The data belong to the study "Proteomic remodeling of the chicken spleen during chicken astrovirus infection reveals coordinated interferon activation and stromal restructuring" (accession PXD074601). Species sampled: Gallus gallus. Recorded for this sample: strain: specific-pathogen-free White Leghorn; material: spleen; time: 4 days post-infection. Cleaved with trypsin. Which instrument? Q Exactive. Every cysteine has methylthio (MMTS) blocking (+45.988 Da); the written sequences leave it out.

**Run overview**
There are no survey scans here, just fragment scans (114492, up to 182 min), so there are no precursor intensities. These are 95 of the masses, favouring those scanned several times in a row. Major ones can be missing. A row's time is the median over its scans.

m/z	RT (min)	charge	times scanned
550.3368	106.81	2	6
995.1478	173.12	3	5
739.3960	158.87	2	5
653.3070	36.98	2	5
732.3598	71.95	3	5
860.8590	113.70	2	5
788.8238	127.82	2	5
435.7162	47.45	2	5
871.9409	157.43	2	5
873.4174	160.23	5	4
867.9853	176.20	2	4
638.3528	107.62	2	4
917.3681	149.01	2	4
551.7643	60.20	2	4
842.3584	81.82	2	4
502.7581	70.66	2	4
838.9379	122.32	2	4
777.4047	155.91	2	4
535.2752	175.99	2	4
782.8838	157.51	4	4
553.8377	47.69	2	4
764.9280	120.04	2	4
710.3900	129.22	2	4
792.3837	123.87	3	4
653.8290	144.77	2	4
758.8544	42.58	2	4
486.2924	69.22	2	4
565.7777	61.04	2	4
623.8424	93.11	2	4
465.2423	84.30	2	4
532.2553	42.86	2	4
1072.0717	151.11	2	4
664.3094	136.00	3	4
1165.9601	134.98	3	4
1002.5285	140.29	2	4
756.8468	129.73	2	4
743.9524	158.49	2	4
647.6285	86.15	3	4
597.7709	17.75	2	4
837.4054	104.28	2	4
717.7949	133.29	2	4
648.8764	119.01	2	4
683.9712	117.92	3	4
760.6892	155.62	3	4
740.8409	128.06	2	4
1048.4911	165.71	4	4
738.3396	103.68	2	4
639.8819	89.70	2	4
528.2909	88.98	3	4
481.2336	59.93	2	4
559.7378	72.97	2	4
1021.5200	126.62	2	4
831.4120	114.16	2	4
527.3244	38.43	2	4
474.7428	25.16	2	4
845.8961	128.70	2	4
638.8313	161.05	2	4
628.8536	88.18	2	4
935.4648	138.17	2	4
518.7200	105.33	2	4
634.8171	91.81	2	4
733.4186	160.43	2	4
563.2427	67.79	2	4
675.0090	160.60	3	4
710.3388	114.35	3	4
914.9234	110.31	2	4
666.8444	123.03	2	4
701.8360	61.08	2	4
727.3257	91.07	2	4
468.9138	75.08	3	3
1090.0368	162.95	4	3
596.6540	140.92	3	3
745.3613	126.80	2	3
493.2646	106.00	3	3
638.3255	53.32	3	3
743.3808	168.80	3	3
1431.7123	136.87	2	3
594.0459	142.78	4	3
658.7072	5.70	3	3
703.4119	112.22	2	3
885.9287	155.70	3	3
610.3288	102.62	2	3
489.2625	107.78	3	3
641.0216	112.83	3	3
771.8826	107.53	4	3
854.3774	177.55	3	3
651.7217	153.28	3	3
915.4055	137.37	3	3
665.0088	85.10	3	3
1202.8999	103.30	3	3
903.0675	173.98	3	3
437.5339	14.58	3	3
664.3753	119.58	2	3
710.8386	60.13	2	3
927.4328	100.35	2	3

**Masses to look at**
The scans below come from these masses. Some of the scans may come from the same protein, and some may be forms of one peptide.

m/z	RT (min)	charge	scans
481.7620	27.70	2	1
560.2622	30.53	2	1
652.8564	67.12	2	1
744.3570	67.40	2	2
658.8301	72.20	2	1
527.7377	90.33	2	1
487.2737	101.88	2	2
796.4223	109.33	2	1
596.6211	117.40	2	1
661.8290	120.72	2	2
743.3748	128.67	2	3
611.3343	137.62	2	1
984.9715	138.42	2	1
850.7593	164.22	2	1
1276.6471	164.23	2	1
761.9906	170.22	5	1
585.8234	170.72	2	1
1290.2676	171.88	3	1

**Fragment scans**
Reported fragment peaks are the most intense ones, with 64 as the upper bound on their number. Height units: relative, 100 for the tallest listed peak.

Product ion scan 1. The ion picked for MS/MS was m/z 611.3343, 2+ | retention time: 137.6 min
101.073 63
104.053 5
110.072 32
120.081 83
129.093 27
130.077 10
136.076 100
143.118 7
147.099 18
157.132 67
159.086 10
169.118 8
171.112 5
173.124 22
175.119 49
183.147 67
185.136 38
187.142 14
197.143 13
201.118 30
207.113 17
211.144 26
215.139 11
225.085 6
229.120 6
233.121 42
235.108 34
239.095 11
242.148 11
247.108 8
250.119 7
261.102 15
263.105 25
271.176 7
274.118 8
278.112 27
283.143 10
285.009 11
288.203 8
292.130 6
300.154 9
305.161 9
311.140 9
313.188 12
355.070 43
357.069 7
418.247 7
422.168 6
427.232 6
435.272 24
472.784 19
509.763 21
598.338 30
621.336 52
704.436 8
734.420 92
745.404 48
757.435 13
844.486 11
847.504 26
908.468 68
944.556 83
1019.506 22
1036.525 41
Identified fragments:
- 120.081: immonium F
- 136.076: immonium Y
- 175.119: y1
- 250.119: a2
- 278.112: b2
- 300.154: int LGE
- 305.161: y2-NH3
- 418.247: y3-NH3
- 435.272: y3
- 472.784: y8 2+
- 621.336: y5
- 734.420: y6
- 847.504: y7
- 944.556: y8
Sequence: YNPILGEIFR [99%]

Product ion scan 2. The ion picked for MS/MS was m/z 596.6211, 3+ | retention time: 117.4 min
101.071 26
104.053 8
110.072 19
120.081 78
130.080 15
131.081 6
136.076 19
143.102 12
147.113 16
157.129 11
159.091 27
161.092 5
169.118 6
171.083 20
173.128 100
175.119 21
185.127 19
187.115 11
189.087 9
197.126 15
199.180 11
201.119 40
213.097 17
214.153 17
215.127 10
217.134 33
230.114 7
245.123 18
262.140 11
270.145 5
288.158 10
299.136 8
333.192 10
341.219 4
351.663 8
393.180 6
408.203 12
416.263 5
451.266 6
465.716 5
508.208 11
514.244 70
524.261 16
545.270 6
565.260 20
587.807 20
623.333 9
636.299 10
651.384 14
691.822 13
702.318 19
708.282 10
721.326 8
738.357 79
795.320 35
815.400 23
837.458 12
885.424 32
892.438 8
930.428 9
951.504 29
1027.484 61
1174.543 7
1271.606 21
Identified fragments:
- 101.071: immonium Q
- 110.072: immonium H
- 120.081: immonium F
- 161.092: int ST-CO
- 173.128: a2
- 175.119: y1
- 185.127: int AL
- 189.087: int ST
- 230.114: int TQ
- 270.145: b3-H2O
- 288.158: b3
- 351.663: y6 2+
- 408.203: y7 2+
- 416.263: y4
- 465.716: y8 2+
- 514.244: y9 2+
- 565.260: y5
- 636.299: y11 2+
- 691.822: y12-NH3 2+
- 702.318: y6
- 815.400: y7
- 930.428: y8
- 1027.484: y9
- 1174.543: y10
- 1271.606: y11
Sequence: SISTQPFPDLHCGALR [99%]

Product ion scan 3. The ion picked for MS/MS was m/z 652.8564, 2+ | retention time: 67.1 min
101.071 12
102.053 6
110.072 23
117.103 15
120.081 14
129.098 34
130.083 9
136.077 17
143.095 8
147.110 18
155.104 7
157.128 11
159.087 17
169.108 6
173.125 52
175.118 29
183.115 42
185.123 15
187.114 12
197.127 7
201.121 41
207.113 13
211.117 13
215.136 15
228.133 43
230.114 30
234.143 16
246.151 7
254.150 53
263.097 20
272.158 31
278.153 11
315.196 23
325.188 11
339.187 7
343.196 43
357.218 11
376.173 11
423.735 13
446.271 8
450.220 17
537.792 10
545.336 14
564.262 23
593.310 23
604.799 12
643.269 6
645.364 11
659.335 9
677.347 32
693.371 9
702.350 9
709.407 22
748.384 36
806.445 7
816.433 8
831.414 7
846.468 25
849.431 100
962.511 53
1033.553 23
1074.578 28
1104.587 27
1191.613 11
Identified fragments:
- 102.053: immonium E
- 147.110: y1
- 183.115: b2-H2O
- 197.127: int IT-H2O
- 201.121: b2
- 215.136: int IT
- 228.133: int LN
- 230.114: int SAA
- 234.143: y2
- 254.150: b3-H2O
- 272.158: b3
- 325.188: b4-H2O
- 343.196: b4
- 450.220: y4
- 564.262: y5
- 659.335: y6-H2O
- 677.347: y6
- 748.384: y7
- 831.414: y8-H2O
- 849.431: y8
- 962.511: y9
- 1033.553: y10
- 1104.587: y11
- 1191.613: y12
Sequence: LSAAITALNSESK [99%]

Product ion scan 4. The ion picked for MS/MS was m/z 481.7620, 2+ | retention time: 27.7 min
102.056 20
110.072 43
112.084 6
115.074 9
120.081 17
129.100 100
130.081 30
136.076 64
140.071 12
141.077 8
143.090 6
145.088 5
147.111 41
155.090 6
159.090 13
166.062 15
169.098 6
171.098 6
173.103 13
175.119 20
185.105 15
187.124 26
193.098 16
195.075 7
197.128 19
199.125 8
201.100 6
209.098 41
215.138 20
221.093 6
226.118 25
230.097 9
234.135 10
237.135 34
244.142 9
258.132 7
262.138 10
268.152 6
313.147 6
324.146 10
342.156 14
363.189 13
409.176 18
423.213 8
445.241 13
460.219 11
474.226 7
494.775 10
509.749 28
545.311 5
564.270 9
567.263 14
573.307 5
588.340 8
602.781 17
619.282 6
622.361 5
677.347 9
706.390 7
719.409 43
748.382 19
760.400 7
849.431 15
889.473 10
Relative to scan 3, the neutral mass is about 342.19 Da lighter. Recurring here: scan 3's y1, y5, y6, y7 and y8.
Identified fragments:
- 102.056: immonium E
- 129.100: y1-H2O
- 147.111: y1
- 197.128: b2-H2O
- 215.138: b2
- 363.189: y3
- 564.270: y5
- 677.347: y6
- 748.382: y7
- 849.431: y8
Sequence: ITALNSESK [90%]

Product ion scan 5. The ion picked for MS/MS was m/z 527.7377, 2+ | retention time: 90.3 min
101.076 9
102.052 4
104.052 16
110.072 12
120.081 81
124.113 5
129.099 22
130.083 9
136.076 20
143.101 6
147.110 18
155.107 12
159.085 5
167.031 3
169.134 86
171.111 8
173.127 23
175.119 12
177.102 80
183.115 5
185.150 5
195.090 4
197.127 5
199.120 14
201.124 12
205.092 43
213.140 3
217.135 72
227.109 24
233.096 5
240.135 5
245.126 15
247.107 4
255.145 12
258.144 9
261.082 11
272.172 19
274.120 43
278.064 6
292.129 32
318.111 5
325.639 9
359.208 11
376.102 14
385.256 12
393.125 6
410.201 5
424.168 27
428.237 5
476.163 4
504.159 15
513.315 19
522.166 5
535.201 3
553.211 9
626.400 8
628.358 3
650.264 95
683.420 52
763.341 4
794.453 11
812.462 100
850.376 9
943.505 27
Identified fragments:
- 120.081: immonium F
- 147.110: y1
- 177.102: a2
- 258.144: y2-NH3
- 274.120: b3-H2O
- 292.129: b3
- 325.639: y5 2+
- 376.102: int PEC
- 424.168: y3
- 504.159: int PECQ
- 535.201: y4-H2O
- 553.211: y4
- 650.264: y5
- 763.341: y6
- 850.376: y7
Sequence: GFSIPECQK [99%]

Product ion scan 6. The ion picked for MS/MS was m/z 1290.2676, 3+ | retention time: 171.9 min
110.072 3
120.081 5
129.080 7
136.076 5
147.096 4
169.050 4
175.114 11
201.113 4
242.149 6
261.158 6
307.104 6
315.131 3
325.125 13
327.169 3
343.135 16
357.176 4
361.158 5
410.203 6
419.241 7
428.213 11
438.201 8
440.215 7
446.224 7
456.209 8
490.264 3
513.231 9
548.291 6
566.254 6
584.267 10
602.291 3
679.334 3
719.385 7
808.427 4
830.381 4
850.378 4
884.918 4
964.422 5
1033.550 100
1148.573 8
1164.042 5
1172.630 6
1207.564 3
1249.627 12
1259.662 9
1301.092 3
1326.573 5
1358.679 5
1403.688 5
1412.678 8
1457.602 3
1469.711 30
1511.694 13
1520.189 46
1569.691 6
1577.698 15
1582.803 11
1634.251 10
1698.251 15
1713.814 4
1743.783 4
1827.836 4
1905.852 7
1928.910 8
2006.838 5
Identified fragments:
- 110.072: immonium H
- 120.081: immonium F
- 136.076: immonium Y
- 175.114: y1
- 242.149: int IGA
- 261.158: int FI
- 357.176: int GAID
- 419.241: y3
- 456.209: b5-H2O
- 513.231: b6-H2O
- 548.291: y4
- 584.267: b7-H2O
- 808.427: y6
- 830.381: b9
- 1033.550: y8
- 1148.573: y9
- 1164.042: y19 2+
- 1207.564: y20 2+
- 1249.627: y10
- 1412.678: y11
- 1469.711: y12
- 1511.694: y25-NH3 2+
- 1520.189: y25 2+
- 1577.698: y26 2+
- 1582.803: y13
- 1634.251: y27 2+
- 1698.251: y29 2+
- 1713.814: y14
- 1827.836: y15
- 1928.910: y16
Sequence: EGSSIGAIDPNLDWSHNFTNMLGYTDPQFIELMR [90%]

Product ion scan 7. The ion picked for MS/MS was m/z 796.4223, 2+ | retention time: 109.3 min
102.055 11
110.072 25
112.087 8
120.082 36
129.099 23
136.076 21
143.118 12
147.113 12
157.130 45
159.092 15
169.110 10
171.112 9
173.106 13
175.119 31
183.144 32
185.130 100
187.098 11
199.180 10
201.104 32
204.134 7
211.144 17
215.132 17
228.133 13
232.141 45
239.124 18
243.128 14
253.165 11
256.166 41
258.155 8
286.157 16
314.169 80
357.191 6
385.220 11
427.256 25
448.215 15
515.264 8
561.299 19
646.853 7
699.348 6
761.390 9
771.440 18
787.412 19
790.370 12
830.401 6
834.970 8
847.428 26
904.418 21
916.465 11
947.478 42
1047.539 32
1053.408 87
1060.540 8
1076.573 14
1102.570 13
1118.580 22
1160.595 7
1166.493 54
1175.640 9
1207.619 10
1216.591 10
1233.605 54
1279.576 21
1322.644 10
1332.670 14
Identified fragments:
- 112.087: immonium R-NH3
- 120.082: immonium F
- 159.092: immonium W
- 175.119: y1
- 232.141: y2
- 253.165: b2-NH3
- 385.220: b3
- 515.264: b4-NH3
- 761.390: y7
- 787.412: prec-H2O 2+
- 947.478: y8
- 1060.540: y9
- 1207.619: y10
- 1322.644: y11
Sequence: LRDFIWNTLNSGR [99%]

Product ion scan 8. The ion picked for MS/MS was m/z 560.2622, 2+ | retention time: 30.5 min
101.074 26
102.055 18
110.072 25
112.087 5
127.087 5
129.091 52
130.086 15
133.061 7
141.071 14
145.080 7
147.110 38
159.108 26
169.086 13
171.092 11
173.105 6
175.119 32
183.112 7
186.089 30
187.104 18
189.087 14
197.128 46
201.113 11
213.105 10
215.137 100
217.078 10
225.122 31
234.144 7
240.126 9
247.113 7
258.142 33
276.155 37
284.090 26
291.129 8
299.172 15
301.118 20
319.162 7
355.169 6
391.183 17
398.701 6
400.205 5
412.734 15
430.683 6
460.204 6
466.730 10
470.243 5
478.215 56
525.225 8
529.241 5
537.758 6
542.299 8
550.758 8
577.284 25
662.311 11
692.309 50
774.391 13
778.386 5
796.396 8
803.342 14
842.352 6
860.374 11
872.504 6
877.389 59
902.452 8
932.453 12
Identified fragments:
- 102.055: a1
- 130.086: y1-NH3
- 147.110: y1
- 186.089: int GQ
- 215.137: a2
- 225.122: b2-H2O
- 258.142: y2-H2O
- 276.155: y2
- 299.172: int LGQ
- 391.183: y3
- 430.683: y8-NH3 2+
- 460.204: y4-H2O
- 478.215: y4
- 525.225: b5-H2O
- 577.284: y5
- 692.309: y6
- 803.342: y7-NH3
- 877.389: y8
Sequence: ELGQDVSDEK [99%]

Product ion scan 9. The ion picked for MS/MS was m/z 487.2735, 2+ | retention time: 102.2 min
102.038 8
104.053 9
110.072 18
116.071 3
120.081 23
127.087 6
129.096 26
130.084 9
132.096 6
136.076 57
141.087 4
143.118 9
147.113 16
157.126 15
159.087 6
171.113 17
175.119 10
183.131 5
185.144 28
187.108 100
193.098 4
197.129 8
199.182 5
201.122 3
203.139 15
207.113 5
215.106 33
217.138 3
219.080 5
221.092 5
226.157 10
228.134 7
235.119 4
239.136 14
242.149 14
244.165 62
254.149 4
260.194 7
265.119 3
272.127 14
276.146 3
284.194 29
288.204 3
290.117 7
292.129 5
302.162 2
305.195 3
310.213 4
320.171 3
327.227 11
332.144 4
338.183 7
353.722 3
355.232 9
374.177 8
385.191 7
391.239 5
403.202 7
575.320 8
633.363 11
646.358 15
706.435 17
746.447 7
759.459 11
Identified fragments:
- 104.053: immonium M
- 147.113: y1
- 187.108: a2
- 244.165: y2
- 284.194: int VLA
- 290.117: int ASM
- 403.202: int LASM
- 575.320: y5
- 646.358: y6
Sequence: DVLASMIPK [98%]

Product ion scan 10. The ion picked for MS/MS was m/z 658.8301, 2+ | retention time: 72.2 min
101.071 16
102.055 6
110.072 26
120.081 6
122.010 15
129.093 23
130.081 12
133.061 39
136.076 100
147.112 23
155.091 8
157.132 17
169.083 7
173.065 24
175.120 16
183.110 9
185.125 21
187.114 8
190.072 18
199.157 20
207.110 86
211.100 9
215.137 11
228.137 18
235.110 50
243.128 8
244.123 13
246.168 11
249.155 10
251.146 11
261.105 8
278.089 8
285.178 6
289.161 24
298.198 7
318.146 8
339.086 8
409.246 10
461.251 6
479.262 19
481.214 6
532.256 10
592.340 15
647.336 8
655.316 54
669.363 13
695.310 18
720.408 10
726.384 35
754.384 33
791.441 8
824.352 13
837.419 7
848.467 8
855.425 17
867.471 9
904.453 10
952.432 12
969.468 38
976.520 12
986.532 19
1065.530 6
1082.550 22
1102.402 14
Identified fragments:
- 102.055: immonium E
- 136.076: immonium Y
- 147.112: y1
- 207.110: a2
- 235.110: b2
- 318.146: int GPY
- 409.246: y3
- 669.363: y5
- 726.384: y6
- 837.419: y7-H2O
- 855.425: y7
- 952.432: y8-NH3
- 969.468: y8
- 1065.530: y9-NH3
- 1082.550: y9
Sequence: AYLNEGPYYVK [99%]

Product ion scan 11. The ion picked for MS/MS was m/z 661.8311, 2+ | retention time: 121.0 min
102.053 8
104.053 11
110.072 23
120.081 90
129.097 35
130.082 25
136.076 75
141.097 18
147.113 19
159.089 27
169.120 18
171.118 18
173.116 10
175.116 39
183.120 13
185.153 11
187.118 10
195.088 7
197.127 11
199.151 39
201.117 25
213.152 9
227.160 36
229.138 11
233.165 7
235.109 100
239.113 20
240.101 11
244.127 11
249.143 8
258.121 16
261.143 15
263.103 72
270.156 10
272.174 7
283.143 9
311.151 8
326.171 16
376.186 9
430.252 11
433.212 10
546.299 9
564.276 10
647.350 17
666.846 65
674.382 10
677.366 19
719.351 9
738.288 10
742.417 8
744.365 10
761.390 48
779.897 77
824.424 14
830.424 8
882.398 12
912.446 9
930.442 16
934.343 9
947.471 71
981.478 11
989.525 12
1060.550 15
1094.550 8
Compared with scan 7, the neutral mass is about 269.18 Da lighter. Recurring here: that scan's y1, y7, y8 and y9.
Identified fragments:
- 120.081: immonium F
- 159.089: immonium W
- 175.116: y1
- 235.109: a2
- 263.103: b2
- 376.186: b3
- 433.212: y4
- 546.299: y5
- 647.350: y6
- 744.365: y7-NH3
- 761.390: y7
- 930.442: y8-NH3
- 947.471: y8
- 1060.550: y9
Sequence: DFIWNTLNSGR [99%]

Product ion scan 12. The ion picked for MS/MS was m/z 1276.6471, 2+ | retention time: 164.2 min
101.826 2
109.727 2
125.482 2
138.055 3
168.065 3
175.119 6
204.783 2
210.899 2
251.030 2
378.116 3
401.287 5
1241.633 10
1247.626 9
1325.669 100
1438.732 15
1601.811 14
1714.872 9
Identified fragments:
- 175.119: y1
- 378.116: b3
- 401.287: y3
- 1325.669: y11
- 1601.811: y13
Sequence: CLDAVSSLLYLPPEQQTEDLLR via the M+3 peak [90%]

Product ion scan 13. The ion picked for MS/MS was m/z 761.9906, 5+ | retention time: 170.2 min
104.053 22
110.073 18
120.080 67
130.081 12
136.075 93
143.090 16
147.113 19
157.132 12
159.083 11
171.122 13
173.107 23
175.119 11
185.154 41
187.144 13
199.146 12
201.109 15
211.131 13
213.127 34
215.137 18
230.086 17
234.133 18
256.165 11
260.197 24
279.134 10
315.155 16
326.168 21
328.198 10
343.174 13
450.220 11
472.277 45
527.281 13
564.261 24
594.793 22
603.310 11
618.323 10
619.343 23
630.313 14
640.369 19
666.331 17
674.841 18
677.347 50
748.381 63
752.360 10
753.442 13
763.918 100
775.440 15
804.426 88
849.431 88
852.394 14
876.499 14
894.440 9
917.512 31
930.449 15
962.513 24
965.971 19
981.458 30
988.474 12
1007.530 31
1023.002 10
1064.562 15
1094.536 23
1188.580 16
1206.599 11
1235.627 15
Against scan 3, the neutral mass is about 2501.22 Da heavier. Recurring here: that scan's y1, y4, y5, y6, y7, y8 and y9.
Identified fragments:
- 104.053: immonium M
- 110.073: immonium H
- 120.080: immonium F
- 147.113: y1
- 256.165: b3
- 450.220: y4
- 564.261: y5
- 618.323: b12 2+
- 666.331: b13-H2O 2+
- 677.347: y6
- 748.381: y7
- 775.440: b8
- 849.431: y8
- 876.499: b9
- 962.513: y9
- 1007.530: b10
- 1235.627: b12
Sequence: AALPSHVVTMLDNFPTNLHPMSQLSAAITALNSESK [90%]

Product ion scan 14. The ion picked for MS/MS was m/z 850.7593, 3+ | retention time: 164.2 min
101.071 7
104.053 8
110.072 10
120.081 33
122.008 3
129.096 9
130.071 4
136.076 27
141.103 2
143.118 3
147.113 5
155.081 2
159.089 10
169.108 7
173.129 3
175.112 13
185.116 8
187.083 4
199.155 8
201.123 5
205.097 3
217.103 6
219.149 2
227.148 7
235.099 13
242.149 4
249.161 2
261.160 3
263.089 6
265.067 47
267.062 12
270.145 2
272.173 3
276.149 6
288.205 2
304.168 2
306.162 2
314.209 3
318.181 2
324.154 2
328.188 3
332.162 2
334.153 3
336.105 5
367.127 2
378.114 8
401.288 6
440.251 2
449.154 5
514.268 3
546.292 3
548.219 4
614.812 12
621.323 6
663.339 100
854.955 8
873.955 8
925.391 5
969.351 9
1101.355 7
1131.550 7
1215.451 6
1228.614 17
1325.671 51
Identified fragments:
- 101.071: immonium Q
- 122.008: a1
- 136.076: immonium Y
- 173.129: int SL-CO
- 201.123: int SL
- 263.089: b2
- 288.205: y2
- 314.209: int SLL
- 324.154: int PPE
- 378.114: b3
- 401.288: y3
- 449.154: b4
- 548.219: b5
- 614.812: y10 2+
- 663.339: y11 2+
- 1131.550: y9
- 1228.614: y10
- 1325.671: y11
Sequence: CLDAVSSLLYLPPEQQTEDLLR via the M+1 peak [90%]

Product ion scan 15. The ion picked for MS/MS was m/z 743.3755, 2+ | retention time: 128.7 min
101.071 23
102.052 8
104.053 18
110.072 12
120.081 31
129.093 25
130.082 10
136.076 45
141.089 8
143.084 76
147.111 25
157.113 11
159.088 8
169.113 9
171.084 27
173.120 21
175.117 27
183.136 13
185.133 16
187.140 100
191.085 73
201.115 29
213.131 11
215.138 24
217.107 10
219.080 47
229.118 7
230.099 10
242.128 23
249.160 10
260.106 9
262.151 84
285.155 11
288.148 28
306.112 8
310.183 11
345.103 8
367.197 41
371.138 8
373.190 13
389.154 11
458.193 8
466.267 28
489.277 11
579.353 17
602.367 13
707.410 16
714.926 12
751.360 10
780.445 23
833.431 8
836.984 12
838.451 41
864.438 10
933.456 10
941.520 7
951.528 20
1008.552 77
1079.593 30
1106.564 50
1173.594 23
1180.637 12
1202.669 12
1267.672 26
Identified fragments:
- 101.071: immonium Q
- 104.053: immonium M
- 136.076: immonium Y
- 147.111: y1
- 191.085: a2
- 219.080: b2
- 306.112: b3
- 367.197: y3
- 373.190: int LMQ
- 389.154: b4-H2O
- 466.267: y4
- 579.353: y5
- 707.410: y6
- 838.451: y7
- 951.528: y8
- 1008.552: y9
- 1079.593: y10
- 1180.637: y11
- 1267.672: y12
Sequence: SMSTAGLMQLVGYK [99%]

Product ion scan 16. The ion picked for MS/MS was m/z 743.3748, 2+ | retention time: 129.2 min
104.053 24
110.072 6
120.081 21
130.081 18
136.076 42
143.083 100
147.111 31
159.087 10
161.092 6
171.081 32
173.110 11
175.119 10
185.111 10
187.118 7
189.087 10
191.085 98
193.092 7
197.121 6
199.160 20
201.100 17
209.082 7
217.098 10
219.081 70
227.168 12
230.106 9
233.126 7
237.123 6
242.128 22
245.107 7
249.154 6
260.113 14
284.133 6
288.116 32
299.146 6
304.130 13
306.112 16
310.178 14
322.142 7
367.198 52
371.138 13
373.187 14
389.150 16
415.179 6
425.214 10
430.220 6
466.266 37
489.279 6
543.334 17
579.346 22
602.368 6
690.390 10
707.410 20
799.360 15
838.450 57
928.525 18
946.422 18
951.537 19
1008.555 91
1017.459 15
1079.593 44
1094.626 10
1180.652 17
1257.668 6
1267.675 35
The same precursor as scan 15. Recurring here: that scan's y5, y6, y7, y8, y9, y10, y11 and y12.
Identified fragments:
- 104.053: immonium M
- 136.076: immonium Y
- 147.111: y1
- 161.092: int ST-CO
- 189.087: int ST
- 191.085: a2
- 219.081: b2
- 306.112: b3
- 310.178: y2
- 367.198: y3
- 389.150: b4-H2O
- 466.266: y4
- 579.346: y5
- 690.390: y6-NH3
- 707.410: y6
- 838.450: y7
- 951.537: y8
- 1008.555: y9
- 1079.593: y10
- 1180.652: y11
- 1267.675: y12
Sequence: SMSTAGLMQLVGYK [99%]

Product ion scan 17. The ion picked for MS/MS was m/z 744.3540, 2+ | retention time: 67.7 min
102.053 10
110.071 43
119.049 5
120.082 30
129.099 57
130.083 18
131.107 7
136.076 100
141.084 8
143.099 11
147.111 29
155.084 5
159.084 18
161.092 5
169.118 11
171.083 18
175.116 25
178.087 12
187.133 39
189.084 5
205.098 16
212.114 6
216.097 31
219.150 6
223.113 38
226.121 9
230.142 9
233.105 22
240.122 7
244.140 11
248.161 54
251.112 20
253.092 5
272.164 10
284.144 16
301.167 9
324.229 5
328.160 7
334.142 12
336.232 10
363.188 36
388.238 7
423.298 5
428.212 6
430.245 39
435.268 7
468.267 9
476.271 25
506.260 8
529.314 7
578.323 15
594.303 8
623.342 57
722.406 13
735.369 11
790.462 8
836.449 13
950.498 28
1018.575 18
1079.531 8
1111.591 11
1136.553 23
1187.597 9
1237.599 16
Identified fragments:
- 102.053: immonium E
- 120.082: immonium F
- 136.076: immonium Y
- 147.111: y1
- 248.161: y2
- 328.160: int NNV
- 334.142: b3-H2O
- 363.188: y3
- 476.271: y4
- 623.342: y5
- 722.406: y6
- 836.449: y7
- 950.498: y8
- 1079.531: y9
- 1136.553: y10
- 1237.599: y11
Sequence: YSTGENNVFIDTK [99%]

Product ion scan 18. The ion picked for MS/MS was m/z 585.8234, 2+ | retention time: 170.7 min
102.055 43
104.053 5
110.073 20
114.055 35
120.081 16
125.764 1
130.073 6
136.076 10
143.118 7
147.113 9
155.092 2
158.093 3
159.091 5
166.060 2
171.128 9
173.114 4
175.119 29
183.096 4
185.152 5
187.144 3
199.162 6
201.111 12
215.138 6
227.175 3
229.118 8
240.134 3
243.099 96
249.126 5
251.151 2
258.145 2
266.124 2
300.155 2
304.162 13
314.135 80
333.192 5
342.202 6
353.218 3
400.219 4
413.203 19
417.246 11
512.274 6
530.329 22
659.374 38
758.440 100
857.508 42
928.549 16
Identified fragments:
- 102.055: immonium E
- 114.055: b1
- 158.093: y1-NH3
- 175.119: y1
- 227.175: int LL
- 229.118: int VE
- 243.099: b2
- 300.155: int EAV
- 304.162: y2
- 314.135: b3
- 342.202: int VEL
- 400.219: y3-NH3
- 413.203: b4
- 417.246: y3
- 512.274: b5
- 530.329: y4
- 659.374: y5
- 758.440: y6
- 857.508: y7
- 928.549: y8
Sequence: (+42.01)-AEAVVELLER [99%]

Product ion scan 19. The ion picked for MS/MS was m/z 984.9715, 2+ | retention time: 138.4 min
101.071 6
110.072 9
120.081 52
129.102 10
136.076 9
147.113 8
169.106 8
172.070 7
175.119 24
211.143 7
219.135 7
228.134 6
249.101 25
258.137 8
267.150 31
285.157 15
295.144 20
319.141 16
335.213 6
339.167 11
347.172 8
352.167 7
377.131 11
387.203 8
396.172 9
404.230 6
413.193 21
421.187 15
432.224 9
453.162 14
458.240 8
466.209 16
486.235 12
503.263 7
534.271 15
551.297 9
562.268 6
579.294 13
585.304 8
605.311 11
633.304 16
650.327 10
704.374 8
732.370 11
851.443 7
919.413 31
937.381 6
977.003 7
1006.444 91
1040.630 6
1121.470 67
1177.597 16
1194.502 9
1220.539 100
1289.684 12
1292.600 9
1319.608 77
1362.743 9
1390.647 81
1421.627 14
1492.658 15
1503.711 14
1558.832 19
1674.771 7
Identified fragments:
- 101.071: immonium Q
- 120.081: immonium F
- 172.070: int GN
- 175.119: y1
- 228.134: int NL
- 267.150: a2
- 285.157: int GNL
- 295.144: b2
- 319.141: int FGN
- 352.167: b3
- 432.224: int FGNL
- 453.162: y3
- 466.209: b4
- 551.297: a5
- 562.268: b5-NH3
- 579.294: b5
- 633.304: b6-NH3
- 650.327: b6
- 732.370: b7-NH3
- 919.413: y7
- 1006.444: y8
- 1121.470: y9
- 1220.539: y10
- 1319.608: y11
- 1390.647: y12
Sequence: FFGNLAVVDSPQQICER [99%]

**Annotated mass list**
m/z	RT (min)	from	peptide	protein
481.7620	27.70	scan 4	ITALNSESK	Citrate synthase (A0A8V1A0Y3)
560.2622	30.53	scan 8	ELGQDVSDEK	Citrate synthase (A0A8V1A0Y3)
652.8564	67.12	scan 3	LSAAITALNSESK	Citrate synthase (A0A8V1A0Y3)
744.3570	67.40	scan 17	YSTGENNVFIDTK	OSBPL9
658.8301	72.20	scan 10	AYLNEGPYYVK	PSMD5
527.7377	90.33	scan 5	GFSIPECQK	Citrate synthase (A0A8V1A0Y3)
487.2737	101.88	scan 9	DVLASMIPK	Citrate synthase (A0A8V1A0Y3)
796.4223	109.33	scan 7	LRDFIWNTLNSGR	Citrate synthase (A0A8V1A0Y3)
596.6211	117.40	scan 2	SISTQPFPDLHCGALR	PSMD5
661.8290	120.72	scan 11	DFIWNTLNSGR	Citrate synthase (A0A8V1A0Y3)
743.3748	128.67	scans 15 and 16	SMSTAGLMQLVGYK	Citrate synthase (A0A8V1A0Y3)
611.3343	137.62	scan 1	YNPILGEIFR	OSBPL9
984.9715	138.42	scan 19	FFGNLAVVDSPQQICER	PSMD5
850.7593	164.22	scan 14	CLDAVSSLLYLPPEQQTEDLLR via the M+1 peak	PSMD5
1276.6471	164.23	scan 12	CLDAVSSLLYLPPEQQTEDLLR via the M+3 peak	PSMD5
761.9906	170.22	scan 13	AALPSHVVTMLDNFPTNLHPMSQLSAAITALNSESK	Citrate synthase (A0A8V1A0Y3)
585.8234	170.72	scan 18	(+42.01)-AEAVVELLER	PSMD5
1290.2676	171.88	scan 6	EGSSIGAIDPNLDWSHNFTNMLGYTDPQFIELMR	Citrate synthase (A0A8V1A0Y3)

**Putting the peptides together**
- Scans 1 and 17: 2 peptides of Oxysterol-binding protein (OSBPL9, A0A8V1AEH2). These scans cover residues 427-436 and 607-619 of its 710 residues.
- Scans 2, 10, 12, 14, 18 and 19: 5 peptides of 26S proteasome non-ATPase regulatory subunit 5 (PSMD5, A0A8V1AGU4). These scans cover residues 2-11, 276-292, 361-382, 401-416 and 483-493 of its 504 residues.
- Scans 3, 4, 5, 6, 7, 8, 9, 11, 13, 15 and 16: 10 peptides of Citrate synthase (CS, A0A8V1A0Y3). These scans cover residues 39-47, 99-107, 149-184, 227-260, 322-344 and 455-468 of its 511 residues.